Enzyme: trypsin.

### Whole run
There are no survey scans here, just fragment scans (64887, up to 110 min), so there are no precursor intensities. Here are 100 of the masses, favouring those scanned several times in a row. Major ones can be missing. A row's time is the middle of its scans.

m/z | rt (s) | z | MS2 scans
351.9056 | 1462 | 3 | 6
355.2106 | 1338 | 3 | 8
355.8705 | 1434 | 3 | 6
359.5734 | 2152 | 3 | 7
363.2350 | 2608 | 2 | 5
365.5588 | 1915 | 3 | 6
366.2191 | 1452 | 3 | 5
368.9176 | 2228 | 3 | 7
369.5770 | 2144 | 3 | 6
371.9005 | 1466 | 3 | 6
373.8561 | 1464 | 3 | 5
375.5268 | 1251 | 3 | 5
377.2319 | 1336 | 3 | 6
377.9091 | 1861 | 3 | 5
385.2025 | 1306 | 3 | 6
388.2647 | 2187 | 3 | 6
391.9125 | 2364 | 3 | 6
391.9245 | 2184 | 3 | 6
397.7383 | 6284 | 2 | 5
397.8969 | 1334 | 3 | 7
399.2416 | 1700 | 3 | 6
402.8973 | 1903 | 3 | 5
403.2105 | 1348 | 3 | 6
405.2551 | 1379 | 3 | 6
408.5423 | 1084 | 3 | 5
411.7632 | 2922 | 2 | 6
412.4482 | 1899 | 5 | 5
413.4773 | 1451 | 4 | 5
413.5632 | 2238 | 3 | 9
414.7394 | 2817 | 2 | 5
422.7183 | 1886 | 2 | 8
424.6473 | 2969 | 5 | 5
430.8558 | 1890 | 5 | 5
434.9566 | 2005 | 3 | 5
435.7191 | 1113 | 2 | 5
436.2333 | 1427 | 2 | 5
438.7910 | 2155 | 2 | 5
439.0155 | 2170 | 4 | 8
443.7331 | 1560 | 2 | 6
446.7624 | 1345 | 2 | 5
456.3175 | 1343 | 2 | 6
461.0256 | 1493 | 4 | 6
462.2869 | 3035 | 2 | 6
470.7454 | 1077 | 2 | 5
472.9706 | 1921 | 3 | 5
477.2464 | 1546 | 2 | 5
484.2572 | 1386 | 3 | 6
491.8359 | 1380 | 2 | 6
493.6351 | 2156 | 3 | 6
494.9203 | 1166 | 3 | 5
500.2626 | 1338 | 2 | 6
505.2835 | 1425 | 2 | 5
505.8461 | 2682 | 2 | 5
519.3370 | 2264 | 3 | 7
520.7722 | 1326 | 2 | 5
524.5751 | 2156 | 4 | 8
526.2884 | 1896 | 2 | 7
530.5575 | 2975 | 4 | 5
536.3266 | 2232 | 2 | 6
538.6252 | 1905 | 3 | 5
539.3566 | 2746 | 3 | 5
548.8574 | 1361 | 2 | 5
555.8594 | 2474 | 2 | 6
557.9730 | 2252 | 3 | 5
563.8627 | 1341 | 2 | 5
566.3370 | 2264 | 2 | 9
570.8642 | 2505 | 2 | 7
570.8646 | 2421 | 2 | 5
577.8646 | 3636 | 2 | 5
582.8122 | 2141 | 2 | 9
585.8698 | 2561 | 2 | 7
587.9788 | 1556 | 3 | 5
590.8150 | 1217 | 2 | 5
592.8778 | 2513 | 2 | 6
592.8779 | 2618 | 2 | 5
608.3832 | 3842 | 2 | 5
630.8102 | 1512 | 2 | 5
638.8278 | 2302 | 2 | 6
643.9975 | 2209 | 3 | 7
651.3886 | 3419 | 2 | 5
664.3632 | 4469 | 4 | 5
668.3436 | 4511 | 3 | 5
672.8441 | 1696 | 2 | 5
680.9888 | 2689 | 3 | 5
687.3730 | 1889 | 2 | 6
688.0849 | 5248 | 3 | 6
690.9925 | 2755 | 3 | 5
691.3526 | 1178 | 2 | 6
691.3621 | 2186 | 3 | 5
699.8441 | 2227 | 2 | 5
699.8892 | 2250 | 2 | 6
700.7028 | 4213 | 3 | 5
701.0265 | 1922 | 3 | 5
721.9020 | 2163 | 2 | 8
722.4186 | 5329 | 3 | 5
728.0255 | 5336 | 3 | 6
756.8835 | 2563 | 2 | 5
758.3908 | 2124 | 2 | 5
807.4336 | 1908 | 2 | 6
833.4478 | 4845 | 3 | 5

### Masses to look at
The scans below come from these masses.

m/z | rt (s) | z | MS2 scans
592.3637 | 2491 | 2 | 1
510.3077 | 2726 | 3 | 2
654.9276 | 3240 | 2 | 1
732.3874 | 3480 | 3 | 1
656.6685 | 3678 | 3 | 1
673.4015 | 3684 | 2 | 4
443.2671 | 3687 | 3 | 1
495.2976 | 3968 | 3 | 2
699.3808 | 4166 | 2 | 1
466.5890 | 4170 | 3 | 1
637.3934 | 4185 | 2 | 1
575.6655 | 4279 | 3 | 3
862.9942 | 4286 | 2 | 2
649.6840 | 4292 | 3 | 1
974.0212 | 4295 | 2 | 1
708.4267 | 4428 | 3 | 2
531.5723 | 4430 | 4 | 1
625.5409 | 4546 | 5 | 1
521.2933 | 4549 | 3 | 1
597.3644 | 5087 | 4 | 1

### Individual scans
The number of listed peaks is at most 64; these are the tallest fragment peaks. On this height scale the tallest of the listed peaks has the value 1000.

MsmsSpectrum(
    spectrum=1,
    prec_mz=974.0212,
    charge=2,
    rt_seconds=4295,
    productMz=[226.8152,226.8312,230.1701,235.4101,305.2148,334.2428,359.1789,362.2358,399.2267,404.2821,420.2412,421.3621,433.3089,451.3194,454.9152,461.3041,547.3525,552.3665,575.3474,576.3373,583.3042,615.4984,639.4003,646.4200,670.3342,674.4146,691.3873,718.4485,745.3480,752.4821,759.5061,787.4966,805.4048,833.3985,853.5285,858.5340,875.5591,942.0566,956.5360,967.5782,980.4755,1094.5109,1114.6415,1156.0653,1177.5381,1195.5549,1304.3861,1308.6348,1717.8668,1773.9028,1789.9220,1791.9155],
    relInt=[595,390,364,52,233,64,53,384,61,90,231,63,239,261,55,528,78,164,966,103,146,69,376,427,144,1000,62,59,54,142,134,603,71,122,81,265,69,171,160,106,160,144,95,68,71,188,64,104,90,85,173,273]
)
Peaks accounted for:
y1: 451.3194
y2: 552.3665
y3: 639.4003
y4: 752.4821
y5: 853.5285
y6: 967.5782
y7: 1114.6415
b1: 420.2412
b2: 583.3042
b3: 670.3342
b4: 833.3985
b5: 980.4755
b6: 1094.5109
b7: 1195.5549
b8: 1308.6348
y1-H2O: 433.3089
b7-H2O: 1177.5381
a4: 805.4048
cleaved tag: 305.2148
Possible sequences:
  [+304.2071]-DYSYFNTLSTK[+304.2071]	0.99

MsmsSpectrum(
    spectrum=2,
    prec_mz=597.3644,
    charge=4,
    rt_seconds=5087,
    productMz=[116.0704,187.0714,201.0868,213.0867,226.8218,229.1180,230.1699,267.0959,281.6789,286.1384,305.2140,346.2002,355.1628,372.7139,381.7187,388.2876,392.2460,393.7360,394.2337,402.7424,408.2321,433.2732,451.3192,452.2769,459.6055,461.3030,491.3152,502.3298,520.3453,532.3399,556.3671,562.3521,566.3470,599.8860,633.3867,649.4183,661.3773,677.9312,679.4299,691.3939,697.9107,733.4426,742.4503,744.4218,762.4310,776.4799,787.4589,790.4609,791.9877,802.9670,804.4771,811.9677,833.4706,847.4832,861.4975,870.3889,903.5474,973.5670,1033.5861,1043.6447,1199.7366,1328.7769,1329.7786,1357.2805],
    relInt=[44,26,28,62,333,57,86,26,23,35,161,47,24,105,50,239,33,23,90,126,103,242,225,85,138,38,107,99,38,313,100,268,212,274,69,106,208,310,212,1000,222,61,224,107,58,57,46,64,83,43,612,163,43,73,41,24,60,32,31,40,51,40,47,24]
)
Peaks accounted for:
y1: 451.3192
y2: 566.3470
y3: 679.4299
y4^2+: 556.3671
y5^2+: 599.8860
y6^2+: 649.4183
y7^2+: 677.9312
y8^2+: 742.4503
y9^2+: 791.9877
b1: 392.2460
b2: 491.3152
b3: 562.3521
b4: 691.3939
b5: 804.4771
b6: 903.5474
y8-H2O^2+: 733.4426
a5: 776.4799
internal EG: 187.0714
internal AE: 201.0868
internal VE: 229.1180
internal VEG: 286.1384
cleaved tag: 305.2140
Possible sequences:
  [+304.2071]-SVAELVEGVSK[+304.2071]LDK[+304.2071]	0.99

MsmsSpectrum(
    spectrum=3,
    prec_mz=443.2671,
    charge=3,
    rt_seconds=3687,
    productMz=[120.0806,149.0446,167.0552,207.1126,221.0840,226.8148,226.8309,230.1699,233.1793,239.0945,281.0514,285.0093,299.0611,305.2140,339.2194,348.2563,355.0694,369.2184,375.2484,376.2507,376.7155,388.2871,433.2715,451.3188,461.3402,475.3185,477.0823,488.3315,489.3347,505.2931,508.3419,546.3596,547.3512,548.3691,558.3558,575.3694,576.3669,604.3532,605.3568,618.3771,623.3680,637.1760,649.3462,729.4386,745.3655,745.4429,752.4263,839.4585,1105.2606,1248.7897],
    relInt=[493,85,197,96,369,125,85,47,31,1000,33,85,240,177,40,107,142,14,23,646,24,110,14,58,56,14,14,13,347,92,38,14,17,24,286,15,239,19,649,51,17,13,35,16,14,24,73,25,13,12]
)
Peaks accounted for:
y1: 451.3188
y2: 508.3419
y3: 605.3568
y4: 752.4263
y4^2+: 376.7155
y5: 839.4585
b1: 376.2507
b2: 489.3347
b3: 576.3669
b3-H2O: 558.3558
a1: 348.2563
a2: 461.3402
a3: 548.3691
F immonium: 120.0806
cleaved tag: 305.2140
Possible sequences:
  [+304.2071]-AISFD[-18.0106]GK[+304.2071]	0.90

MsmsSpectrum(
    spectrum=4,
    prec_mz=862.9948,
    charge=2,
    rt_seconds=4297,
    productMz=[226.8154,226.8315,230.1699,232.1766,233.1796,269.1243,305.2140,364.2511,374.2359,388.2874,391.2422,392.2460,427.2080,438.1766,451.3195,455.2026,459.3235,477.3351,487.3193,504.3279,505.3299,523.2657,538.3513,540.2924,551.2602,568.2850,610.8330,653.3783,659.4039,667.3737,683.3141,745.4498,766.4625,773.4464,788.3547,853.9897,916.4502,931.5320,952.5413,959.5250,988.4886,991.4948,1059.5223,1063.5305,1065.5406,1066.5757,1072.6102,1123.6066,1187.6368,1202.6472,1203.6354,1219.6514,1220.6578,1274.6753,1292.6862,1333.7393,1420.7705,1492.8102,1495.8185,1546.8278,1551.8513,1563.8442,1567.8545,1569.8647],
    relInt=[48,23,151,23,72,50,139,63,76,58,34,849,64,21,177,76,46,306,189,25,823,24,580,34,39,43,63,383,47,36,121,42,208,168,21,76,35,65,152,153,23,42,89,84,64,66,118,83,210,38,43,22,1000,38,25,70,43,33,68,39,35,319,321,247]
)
Peaks accounted for:
y1: 451.3195
y2: 538.3513
y3: 653.3783
y4: 766.4625
y5: 952.5413
y6: 1066.5757
y7: 1123.6066
y8: 1220.6578
y8^2+: 610.8330
y9: 1333.7393
y9^2+: 667.3737
b1: 392.2460
b2: 505.3299
b4: 659.4039
b5: 773.4464
b6: 959.5250
b7: 1072.6102
b8: 1187.6368
b9: 1274.6753
y8-H2O: 1202.6472
y8-NH3: 1203.6354
b2-H2O: 487.3193
a1: 364.2511
a2: 477.3351
a5: 745.4498
a6: 931.5320
parent-H2O^2+: 853.9897
internal PGN: 269.1243
internal PGNW: 455.2026
internal PGNWI: 568.2850
internal PGNWID: 683.3141
cleaved tag: 305.2140
Possible sequences:
  [+304.2071]-SIPGNWIDSK[+304.2071]	0.99

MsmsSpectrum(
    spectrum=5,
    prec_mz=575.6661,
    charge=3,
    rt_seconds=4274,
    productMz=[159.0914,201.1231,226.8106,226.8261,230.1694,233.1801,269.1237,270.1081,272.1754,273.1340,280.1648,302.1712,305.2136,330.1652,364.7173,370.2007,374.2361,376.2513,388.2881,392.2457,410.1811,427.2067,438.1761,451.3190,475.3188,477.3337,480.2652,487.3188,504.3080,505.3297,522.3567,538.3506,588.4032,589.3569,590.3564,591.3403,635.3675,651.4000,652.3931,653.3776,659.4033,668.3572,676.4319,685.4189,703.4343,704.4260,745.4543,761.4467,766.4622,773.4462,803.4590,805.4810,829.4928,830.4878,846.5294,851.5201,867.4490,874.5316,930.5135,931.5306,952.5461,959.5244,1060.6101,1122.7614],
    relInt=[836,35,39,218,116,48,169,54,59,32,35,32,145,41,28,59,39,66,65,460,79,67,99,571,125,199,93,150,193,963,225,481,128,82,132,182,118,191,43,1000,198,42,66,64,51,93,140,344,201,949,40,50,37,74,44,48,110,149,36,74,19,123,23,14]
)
Same neutral mass as scan 4, in a different charge state and at about the same time. Shared peaks include scan 4's b4, b5, b6, y1, y2, y3, y4 and y5.
Peaks accounted for:
y1: 451.3190
y2: 538.3506
y3: 653.3776
y4: 766.4622
y5: 952.5461
b1: 392.2457
b2: 505.3297
b4: 659.4033
b5: 773.4462
b6: 959.5244
y3-H2O: 635.3675
b2-H2O: 487.3188
a2: 477.3337
a5: 745.4543
a6: 931.5306
internal PGN: 269.1237
W immonium: 159.0914
cleaved tag: 305.2136
Possible sequences:
  [+304.2071]-SIPGNWIDSK[+304.2071]	0.99

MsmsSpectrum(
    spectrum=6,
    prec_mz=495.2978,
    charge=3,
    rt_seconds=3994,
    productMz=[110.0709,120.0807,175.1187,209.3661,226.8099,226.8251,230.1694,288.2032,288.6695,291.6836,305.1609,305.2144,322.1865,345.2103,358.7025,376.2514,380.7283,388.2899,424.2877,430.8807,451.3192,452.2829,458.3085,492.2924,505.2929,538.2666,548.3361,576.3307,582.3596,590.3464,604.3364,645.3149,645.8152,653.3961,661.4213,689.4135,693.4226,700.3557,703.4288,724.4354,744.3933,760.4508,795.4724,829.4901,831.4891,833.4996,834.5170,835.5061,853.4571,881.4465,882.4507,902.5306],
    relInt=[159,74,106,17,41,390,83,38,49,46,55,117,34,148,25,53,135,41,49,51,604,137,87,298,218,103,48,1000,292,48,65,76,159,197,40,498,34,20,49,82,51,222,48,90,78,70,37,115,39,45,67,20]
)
Peaks accounted for:
y1: 451.3192
y2: 582.3596
y2^2+: 291.6836
y3: 653.3961
y4: 724.4354
y5: 795.4724
b1: 376.2514
b2: 505.2929
b3: 576.3307
b4: 689.4135
b5: 760.4508
b6: 831.4891
b7: 902.5306
a3: 548.3361
a4: 661.4213
cleaved tag: 305.2144
Possible sequences:
  [+304.2071]-AEAIAAAMK[+304.2071]	0.99

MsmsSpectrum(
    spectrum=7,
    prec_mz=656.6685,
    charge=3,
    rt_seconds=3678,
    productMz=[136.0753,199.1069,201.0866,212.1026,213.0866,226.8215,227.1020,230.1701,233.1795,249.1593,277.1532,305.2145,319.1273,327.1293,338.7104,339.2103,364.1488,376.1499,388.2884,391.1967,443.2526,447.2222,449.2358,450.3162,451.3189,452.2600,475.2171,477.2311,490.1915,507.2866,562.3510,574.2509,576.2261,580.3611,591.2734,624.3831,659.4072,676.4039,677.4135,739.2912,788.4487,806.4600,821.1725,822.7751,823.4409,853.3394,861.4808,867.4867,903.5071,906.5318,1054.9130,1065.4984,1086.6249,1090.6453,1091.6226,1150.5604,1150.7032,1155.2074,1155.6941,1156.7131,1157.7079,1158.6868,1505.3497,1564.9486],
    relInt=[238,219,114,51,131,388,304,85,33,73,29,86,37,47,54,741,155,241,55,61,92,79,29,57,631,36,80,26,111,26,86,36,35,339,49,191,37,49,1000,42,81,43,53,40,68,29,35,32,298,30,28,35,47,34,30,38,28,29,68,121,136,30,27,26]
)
Peaks accounted for:
y1: 451.3189
y2: 580.3611
y3: 677.4135
y3^2+: 339.2103
y4: 806.4600
y5: 903.5071
y5^2+: 452.2600
b2: 201.0866
b3: 364.1488
b4: 477.2311
b5: 591.2734
y2-H2O: 562.3510
y3-H2O: 659.4072
y4-H2O: 788.4487
y5-H2O^2+: 443.2526
b5-NH3: 574.2509
a4: 449.2358
internal PE-CO: 199.1069
internal NP: 212.1026
internal PD: 213.0866
internal PE: 227.1020
internal YI-CO: 249.1593
internal YI: 277.1532
internal NPD: 327.1293
internal PDY: 376.1499
internal YIN: 391.1967
internal PDYV: 475.2171
internal NPDY: 490.1915
Y immonium: 136.0753
cleaved tag: 305.2145
Possible sequences:
  AEYINPDYVPEPEK[+304.2071]	0.99

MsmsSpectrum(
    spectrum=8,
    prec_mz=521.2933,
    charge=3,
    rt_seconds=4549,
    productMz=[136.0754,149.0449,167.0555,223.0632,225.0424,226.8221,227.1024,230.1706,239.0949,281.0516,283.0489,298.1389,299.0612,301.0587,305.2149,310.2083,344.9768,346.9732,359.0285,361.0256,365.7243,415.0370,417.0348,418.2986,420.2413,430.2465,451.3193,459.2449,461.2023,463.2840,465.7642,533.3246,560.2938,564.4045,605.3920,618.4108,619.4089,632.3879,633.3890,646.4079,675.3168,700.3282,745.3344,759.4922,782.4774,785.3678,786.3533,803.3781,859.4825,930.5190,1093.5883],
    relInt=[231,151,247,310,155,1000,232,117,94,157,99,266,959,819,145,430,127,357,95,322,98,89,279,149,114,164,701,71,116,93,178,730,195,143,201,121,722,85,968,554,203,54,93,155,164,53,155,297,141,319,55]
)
Peaks accounted for:
y3: 459.2449
y4: 560.2938
y5: 675.3168
y6: 803.3781
b1: 418.2986
b2: 533.3246
b3: 646.4079
b4: 759.4922
y6-H2O: 785.3678
y6-NH3: 786.3533
a3: 618.4108
cleaved tag: 305.2149
Possible sequences:
  [+304.2071]-IDLLQDTFHR	0.99
Another precursor seems to contribute: [+304.2071]-ASGLPEAYVASLPAK[+304.2071]/4 at m/z 521.31, with y1 451.3193, b2 463.2840, y3 619.4089, b4 633.3890, b6 859.4825, b7 930.5190, b8 1093.5883

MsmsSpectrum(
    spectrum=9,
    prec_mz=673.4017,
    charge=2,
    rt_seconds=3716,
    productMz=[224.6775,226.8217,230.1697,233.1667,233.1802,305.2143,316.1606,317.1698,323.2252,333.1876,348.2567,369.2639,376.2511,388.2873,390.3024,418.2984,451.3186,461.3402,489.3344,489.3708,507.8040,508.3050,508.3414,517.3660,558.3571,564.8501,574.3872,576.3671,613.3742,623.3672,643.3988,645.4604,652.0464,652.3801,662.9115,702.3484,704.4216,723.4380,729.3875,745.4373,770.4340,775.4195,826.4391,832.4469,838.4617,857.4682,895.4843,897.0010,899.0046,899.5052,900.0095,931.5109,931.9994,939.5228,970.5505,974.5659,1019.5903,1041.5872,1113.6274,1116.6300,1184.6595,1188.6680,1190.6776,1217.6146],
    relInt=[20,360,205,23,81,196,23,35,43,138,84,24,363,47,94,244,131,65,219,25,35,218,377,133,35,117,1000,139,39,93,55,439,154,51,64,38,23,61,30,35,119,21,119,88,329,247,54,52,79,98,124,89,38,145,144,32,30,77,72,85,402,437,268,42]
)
Against scan 3, this peptide measures about 18.01 Da heavier. Shared peaks include that scan's b1, b2, b3, y1 and y2. Shifted by that mass: that scan's y3 to 623.3672, y4 to 770.4340, y5 to 857.4682.
Peaks accounted for:
y1: 451.3186
y2: 508.3414
y3: 623.3672
y4: 770.4340
y5: 857.4682
y6: 970.5505
b1: 376.2511
b2: 489.3344
b3: 576.3671
b4: 723.4380
b5: 838.4617
b6: 895.4843
b3-H2O: 558.3571
a1: 348.2567
a2: 461.3402
cleaved tag: 305.2143
Possible sequences:
  [+304.2071]-AISFDGK[+304.2071]	0.99

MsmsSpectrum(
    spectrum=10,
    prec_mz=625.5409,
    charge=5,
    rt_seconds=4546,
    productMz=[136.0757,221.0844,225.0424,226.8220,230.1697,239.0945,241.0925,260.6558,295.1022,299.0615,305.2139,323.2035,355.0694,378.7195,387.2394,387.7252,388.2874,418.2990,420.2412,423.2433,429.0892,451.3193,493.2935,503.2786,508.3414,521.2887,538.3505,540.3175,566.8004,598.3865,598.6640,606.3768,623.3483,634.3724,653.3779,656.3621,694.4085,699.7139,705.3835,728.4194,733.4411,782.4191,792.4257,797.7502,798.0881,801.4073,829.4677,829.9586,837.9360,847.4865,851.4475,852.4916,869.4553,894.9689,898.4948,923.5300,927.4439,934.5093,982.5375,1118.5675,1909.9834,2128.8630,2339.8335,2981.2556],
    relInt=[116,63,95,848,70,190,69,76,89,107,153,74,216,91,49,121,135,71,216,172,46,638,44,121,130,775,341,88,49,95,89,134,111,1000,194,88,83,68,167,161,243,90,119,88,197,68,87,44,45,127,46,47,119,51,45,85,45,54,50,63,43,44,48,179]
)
Peaks accounted for:
y1: 451.3193
y2: 538.3505
y3: 653.3779
y4: 782.4191
y5: 869.4553
y6: 982.5375
y9^2+: 829.4677
y12^3+: 656.3621
y13^3+: 705.3835
y15^3+: 797.7502
b1: 420.2412
b2: 521.2887
b3: 634.3724
b4: 733.4411
b5: 847.4865
y5-H2O: 851.4475
b2-H2O: 503.2786
a2: 493.2935
a3: 606.3768
Y immonium: 136.0757
cleaved tag: 305.2139
y15^3+ M+1: 798.0881
Possible sequences:
  [+304.2071]-DTLVNYFTAHK[+304.2071]DQLSEDSK[+304.2071]	0.99

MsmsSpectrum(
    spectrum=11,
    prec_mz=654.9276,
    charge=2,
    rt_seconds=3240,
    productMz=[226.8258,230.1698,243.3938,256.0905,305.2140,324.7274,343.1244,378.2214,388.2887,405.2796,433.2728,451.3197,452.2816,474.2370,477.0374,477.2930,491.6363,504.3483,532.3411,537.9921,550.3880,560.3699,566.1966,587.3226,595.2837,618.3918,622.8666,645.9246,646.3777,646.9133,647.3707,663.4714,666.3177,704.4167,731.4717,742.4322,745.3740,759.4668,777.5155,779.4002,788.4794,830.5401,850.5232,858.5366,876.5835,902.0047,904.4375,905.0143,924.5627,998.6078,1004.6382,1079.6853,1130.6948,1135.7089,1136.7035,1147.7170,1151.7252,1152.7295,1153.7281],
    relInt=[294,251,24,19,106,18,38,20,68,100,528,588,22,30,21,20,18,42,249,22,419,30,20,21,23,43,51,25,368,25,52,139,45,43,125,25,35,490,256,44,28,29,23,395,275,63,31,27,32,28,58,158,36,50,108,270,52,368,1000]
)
Peaks accounted for: none
Possible sequences: none found

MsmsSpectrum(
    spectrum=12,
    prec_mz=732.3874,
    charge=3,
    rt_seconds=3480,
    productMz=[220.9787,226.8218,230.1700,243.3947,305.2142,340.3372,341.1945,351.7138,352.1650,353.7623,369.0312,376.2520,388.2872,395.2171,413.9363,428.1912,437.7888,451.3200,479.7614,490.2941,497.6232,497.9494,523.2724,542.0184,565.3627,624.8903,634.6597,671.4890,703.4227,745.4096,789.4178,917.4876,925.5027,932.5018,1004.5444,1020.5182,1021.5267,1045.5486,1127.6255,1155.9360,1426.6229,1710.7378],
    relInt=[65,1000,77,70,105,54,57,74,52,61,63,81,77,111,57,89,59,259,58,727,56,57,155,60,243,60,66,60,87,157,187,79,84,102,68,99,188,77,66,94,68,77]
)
Peaks accounted for:
y1: 451.3200
y2: 565.3627
y3^2+: 351.7138
y5: 932.5018
b4: 789.4178
b5: 917.4876
b6: 1045.5486
cleaved tag: 305.2142
Possible sequences:
  [+304.2071]-SNPWQQFAETHNK[+304.2071]	0.99

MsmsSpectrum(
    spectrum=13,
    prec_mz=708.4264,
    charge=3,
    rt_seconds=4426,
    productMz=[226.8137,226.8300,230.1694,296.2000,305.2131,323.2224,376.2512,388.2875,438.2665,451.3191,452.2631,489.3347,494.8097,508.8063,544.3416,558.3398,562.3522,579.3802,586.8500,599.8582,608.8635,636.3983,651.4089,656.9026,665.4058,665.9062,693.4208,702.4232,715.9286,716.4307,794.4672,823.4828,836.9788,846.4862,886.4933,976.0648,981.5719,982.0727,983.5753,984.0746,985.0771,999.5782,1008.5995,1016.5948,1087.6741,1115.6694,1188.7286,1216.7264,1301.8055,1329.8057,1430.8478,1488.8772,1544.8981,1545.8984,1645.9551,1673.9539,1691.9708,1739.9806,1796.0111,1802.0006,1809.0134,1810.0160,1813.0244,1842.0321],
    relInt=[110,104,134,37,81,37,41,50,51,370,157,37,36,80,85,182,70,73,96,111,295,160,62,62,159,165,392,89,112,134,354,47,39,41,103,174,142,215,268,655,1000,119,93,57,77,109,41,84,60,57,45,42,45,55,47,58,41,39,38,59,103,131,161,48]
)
Peaks accounted for:
y1: 451.3191
y2: 579.3802
y3: 636.3983
y4: 693.4208
y5: 794.4672
y7: 1008.5995
b1: 376.2512
b2: 489.3347
b3^2+: 323.2224
b5^2+: 452.2631
b6: 1016.5948
b6^2+: 508.8063
b7: 1115.6694
b7^2+: 558.3398
b8: 1216.7264
b8^2+: 608.8635
b9: 1329.8057
b9^2+: 665.4058
b10: 1430.8478
b10^2+: 715.9286
b12: 1544.8981
b13^2+: 836.9788
y2-NH3: 562.3522
b5-NH3: 886.4933
b6-NH3: 999.5782
b8-H2O^2+: 599.8582
a7: 1087.6741
a8: 1188.7286
a9: 1301.8055
parent-H2O^3+: 702.4232
cleaved tag: 305.2131
b9^2+ M+1: 665.9062
b10^2+ M+1: 716.4307
b12 M+1: 1545.8984
Possible sequences:
  [+304.2071]-ALREELVTLTGGQK[+304.2071]	0.99

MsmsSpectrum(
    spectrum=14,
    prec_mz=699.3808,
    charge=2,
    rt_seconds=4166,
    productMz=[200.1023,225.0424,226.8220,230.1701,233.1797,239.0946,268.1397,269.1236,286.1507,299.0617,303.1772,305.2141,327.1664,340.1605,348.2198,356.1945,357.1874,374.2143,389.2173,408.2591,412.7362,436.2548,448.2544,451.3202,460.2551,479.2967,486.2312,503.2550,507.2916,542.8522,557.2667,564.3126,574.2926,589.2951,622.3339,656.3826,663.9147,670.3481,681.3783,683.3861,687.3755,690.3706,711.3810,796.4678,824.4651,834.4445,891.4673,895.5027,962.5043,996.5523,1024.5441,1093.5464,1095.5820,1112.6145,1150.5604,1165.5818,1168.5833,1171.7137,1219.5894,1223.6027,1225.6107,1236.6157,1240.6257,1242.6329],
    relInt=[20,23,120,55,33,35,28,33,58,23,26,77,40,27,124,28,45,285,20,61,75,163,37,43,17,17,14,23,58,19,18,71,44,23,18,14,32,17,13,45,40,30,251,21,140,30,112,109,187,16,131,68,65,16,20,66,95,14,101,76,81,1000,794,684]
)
Peaks accounted for:
y2: 303.1772
y3: 374.2143
y4: 503.2550
y5: 574.2926
y6: 687.3755
y7: 834.4445
y8: 891.4673
y9: 962.5043
b1: 436.2548
b2: 507.2916
b3: 564.3126
b4: 711.3810
b5: 824.4651
b6: 895.5027
b7: 1024.5441
b8: 1095.5820
y2-NH3: 286.1507
y3-NH3: 357.1874
y4-NH3: 486.2312
y5-NH3: 557.2667
y6-NH3: 670.3481
a1: 408.2591
a2: 479.2967
a4: 683.3861
a5: 796.4678
a7: 996.5523
parent-H2O^2+: 690.3706
internal AGFL: 389.2173
cleaved tag: 305.2141
Possible sequences:
  [+304.2071]-MAGFLAEAQR	0.99

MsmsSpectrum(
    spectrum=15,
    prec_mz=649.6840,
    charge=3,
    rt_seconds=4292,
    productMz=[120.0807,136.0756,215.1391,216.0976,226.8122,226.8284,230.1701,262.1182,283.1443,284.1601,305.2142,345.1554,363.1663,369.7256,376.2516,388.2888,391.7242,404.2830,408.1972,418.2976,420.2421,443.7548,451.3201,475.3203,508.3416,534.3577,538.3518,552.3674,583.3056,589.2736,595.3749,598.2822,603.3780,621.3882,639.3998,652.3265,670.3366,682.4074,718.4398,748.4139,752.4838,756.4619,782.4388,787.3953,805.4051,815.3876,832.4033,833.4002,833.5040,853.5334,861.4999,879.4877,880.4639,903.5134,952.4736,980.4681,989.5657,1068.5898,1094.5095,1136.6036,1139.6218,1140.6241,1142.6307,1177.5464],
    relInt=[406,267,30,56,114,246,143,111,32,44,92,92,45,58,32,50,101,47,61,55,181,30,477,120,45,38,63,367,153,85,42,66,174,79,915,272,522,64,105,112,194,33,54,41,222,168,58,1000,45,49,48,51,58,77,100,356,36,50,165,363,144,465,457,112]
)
The same neutral mass as scan 1, at another charge and at about the same time. The peaks in common include that scan's b4, b5, b6, y1, y2, y3, y4 and y5.
Peaks accounted for:
y1: 451.3201
y2: 552.3674
y3: 639.3998
y4: 752.4838
y5: 853.5334
b1: 420.2421
b2: 583.3056
b3: 670.3366
b4: 833.4002
b5: 980.4681
b6: 1094.5095
y2-H2O: 534.3577
y3-H2O: 621.3882
b3-H2O: 652.3265
b4-H2O: 815.3876
b7-H2O: 1177.5464
a4: 805.4051
a5: 952.4736
internal TL: 215.1391
internal NT: 216.0976
internal FN: 262.1182
internal FNT-H2O: 345.1554
internal FNT: 363.1663
F immonium: 120.0807
Y immonium: 136.0756
cleaved tag: 305.2142
Possible sequences:
  [+304.2071]-DYSYFNTLSTK[+304.2071]	0.99

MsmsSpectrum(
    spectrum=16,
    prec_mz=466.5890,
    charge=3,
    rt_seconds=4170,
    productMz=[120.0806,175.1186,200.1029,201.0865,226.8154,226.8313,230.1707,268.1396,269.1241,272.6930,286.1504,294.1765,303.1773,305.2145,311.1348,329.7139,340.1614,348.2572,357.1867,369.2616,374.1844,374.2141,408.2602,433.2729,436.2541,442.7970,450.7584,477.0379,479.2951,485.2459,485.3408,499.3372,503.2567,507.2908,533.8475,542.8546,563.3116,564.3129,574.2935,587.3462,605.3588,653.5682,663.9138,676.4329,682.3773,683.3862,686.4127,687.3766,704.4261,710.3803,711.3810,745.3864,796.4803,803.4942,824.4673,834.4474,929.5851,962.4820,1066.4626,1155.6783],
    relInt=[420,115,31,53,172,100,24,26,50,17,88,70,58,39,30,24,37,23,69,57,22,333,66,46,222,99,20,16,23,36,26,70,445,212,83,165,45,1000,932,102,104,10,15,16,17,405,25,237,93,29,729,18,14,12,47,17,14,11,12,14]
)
Same neutral mass as scan 14, at another charge and at about the same time. Recurring here: scan 14's b4, b5, y2, y3, y4, y5, y6 and y7.
Peaks accounted for:
y1: 175.1186
y2: 303.1773
y3: 374.2141
y4: 503.2567
y5: 574.2935
y6: 687.3766
y7: 834.4474
b1: 436.2541
b2: 507.2908
b3: 564.3129
b4: 711.3810
b5: 824.4673
y2-NH3: 286.1504
y3-NH3: 357.1867
y4-H2O: 485.2459
a1: 408.2602
a2: 479.2951
a4: 683.3862
internal AQ: 200.1029
internal AE: 201.0865
F immonium: 120.0806
cleaved tag: 305.2145
Possible sequences:
  [+304.2071]-MAGFLAEAQR	0.99

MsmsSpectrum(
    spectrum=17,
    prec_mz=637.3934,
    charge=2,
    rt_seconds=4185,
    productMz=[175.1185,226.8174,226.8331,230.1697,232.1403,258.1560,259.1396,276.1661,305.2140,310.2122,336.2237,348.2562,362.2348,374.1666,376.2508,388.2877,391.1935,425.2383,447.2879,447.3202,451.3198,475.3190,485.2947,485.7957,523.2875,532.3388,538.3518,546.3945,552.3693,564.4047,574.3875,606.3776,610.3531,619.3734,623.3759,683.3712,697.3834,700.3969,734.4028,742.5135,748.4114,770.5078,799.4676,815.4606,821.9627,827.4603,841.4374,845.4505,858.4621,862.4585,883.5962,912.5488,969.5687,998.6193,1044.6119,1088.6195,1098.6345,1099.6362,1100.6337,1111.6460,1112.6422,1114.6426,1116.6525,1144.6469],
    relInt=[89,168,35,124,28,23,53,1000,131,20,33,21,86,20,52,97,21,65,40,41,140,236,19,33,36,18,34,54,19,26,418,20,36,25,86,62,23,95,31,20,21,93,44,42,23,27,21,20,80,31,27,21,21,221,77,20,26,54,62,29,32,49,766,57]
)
Peaks accounted for:
y1: 175.1185
y2: 276.1661
y3: 391.1935
y6: 700.3969
y7: 799.4676
y8: 912.5488
b1: 362.2348
b2: 475.3190
b3: 574.3875
b5: 770.5078
b6: 883.5962
b7: 998.6193
y2-H2O: 258.1560
y2-NH3: 259.1396
y3-NH3: 374.1666
y6-NH3: 683.3712
a2: 447.3202
a3: 546.3945
a5: 742.5135
internal IVP: 310.2122
internal PVLD: 425.2383
cleaved tag: 305.2140
Possible sequences:
  [+304.2071]-GIVPVLDTR	0.99

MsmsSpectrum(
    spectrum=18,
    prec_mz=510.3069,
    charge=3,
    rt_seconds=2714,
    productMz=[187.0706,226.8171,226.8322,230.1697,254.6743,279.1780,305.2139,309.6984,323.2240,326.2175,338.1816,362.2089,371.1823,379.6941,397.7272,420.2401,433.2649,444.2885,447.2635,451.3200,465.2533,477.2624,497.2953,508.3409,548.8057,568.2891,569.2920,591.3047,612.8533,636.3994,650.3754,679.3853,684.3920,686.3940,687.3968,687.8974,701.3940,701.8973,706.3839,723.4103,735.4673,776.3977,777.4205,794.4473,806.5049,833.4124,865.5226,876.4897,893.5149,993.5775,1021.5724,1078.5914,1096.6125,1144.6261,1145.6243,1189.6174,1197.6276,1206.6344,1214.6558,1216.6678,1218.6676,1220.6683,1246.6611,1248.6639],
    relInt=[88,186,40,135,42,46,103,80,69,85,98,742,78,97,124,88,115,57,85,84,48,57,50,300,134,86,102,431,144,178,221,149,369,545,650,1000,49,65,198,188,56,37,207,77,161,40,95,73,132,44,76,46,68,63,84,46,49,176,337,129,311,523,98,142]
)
Peaks accounted for:
y1: 451.3200
y2: 508.3409
y2^2+: 254.6743
y3: 636.3994
y4: 735.4673
y5: 806.5049
b3: 723.4103
b3^2+: 362.2089
b4: 794.4473
b4^2+: 397.7272
b5: 893.5149
b5^2+: 447.2635
b6: 1021.5724
b7: 1078.5914
b3-NH3: 706.3839
b4-NH3: 777.4205
b5-NH3: 876.4897
a5: 865.5226
a6: 993.5775
cleaved tag: 305.2139
Possible sequences:
  [+304.2071]-RFDAVQGK[+304.2071]	0.99

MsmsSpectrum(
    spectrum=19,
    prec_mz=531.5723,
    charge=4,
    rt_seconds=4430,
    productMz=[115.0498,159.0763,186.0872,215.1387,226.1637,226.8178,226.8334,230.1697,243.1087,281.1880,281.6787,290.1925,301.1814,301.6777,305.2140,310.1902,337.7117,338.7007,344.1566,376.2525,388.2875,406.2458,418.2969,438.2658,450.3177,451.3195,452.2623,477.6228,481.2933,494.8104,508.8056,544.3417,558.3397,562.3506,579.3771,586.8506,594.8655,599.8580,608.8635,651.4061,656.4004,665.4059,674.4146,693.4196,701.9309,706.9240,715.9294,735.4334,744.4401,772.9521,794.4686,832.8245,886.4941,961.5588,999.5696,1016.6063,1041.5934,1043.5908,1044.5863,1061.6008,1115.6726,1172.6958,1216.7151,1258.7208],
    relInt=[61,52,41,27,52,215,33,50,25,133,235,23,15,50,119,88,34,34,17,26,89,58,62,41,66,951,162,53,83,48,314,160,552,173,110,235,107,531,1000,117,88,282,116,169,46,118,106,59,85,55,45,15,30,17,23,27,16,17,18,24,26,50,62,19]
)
Same neutral mass as scan 13, at another charge and at about the same time. Shared peaks include scan 13's b8, b8^2+, b9^2+, b10^2+, y1, y2, y4 and y5.
Peaks accounted for:
y1: 451.3195
y1^2+: 226.1637
y2: 579.3771
y2^2+: 290.1925
y4: 693.4196
y5: 794.4686
b1: 376.2525
b5^2+: 452.2623
b6: 1016.6063
b6^2+: 508.8056
b7: 1115.6726
b7^2+: 558.3397
b8: 1216.7151
b8^2+: 608.8635
b9^2+: 665.4059
b10^2+: 715.9294
b11^2+: 744.4401
b12^2+: 772.9521
y2-NH3: 562.3506
y2-NH3^2+: 281.6787
y3-NH3^2+: 310.1902
y4-NH3^2+: 338.7007
b5-NH3: 886.4941
b6-NH3: 999.5696
b8-H2O^2+: 599.8580
b9-H2O^2+: 656.4004
b10-H2O^2+: 706.9240
b11-H2O^2+: 735.4334
internal GG: 115.0498
internal TG: 159.0763
internal GQ: 186.0872
internal TL: 215.1387
internal GGQ: 243.1087
internal TGGQ: 344.1566
cleaved tag: 305.2140
Possible sequences:
  [+304.2071]-ALREELVTLTGGQK[+304.2071]	0.99

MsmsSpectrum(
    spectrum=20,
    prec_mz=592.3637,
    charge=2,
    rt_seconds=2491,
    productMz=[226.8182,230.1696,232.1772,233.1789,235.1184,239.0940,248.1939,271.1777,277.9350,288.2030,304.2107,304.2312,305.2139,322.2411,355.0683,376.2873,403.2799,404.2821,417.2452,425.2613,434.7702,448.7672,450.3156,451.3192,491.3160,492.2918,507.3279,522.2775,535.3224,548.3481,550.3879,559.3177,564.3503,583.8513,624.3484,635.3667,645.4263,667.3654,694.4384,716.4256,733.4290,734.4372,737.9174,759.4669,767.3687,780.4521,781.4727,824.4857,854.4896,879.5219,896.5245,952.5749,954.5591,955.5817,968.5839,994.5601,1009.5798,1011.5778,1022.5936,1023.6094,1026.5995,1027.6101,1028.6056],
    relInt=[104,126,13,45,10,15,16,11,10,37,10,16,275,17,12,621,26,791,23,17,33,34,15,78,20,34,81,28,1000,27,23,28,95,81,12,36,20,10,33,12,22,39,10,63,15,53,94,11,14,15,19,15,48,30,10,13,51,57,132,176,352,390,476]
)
Peaks accounted for:
y2: 288.2030
y3: 425.2613
y5: 667.3654
y6: 780.4521
b1: 404.2821
b3: 645.4263
b4: 759.4669
b5: 896.5245
b5^2+: 448.7672
y2-NH3: 271.1777
y4-NH3: 522.2775
a1: 376.2873
parent-NH3^2+: 583.8513
cleaved tag: 305.2139
Possible sequences:
  [+304.2071]-VLQNHLR	0.95

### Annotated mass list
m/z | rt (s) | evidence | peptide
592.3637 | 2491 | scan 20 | [+304.2071]-VLQNHLR
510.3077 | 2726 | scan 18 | [+304.2071]-RFDAVQGK[+304.2071]
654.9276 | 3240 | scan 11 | unknown
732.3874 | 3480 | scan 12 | [+304.2071]-SNPWQQFAETHNK[+304.2071]
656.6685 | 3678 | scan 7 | AEYINPDYVPEPEK[+304.2071]
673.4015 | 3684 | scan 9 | [+304.2071]-AISFDGK[+304.2071]
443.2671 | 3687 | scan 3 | [+304.2071]-AISFD[-18.0106]GK[+304.2071]
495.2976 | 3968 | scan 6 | [+304.2071]-AEAIAAAMK[+304.2071]
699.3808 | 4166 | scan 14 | [+304.2071]-MAGFLAEAQR
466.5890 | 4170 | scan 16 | [+304.2071]-MAGFLAEAQR
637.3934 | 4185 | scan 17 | [+304.2071]-GIVPVLDTR
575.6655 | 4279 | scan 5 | [+304.2071]-SIPGNWIDSK[+304.2071]
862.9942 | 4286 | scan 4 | [+304.2071]-SIPGNWIDSK[+304.2071]
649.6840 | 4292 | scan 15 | [+304.2071]-DYSYFNTLSTK[+304.2071]
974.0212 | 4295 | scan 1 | [+304.2071]-DYSYFNTLSTK[+304.2071]
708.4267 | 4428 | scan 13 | [+304.2071]-ALREELVTLTGGQK[+304.2071]
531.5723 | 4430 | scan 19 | [+304.2071]-ALREELVTLTGGQK[+304.2071]
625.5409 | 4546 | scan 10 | [+304.2071]-DTLVNYFTAHK[+304.2071]DQLSEDSK[+304.2071]
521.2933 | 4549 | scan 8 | [+304.2071]-IDLLQDTFHR
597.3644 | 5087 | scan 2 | [+304.2071]-SVAELVEGVSK[+304.2071]LDK[+304.2071]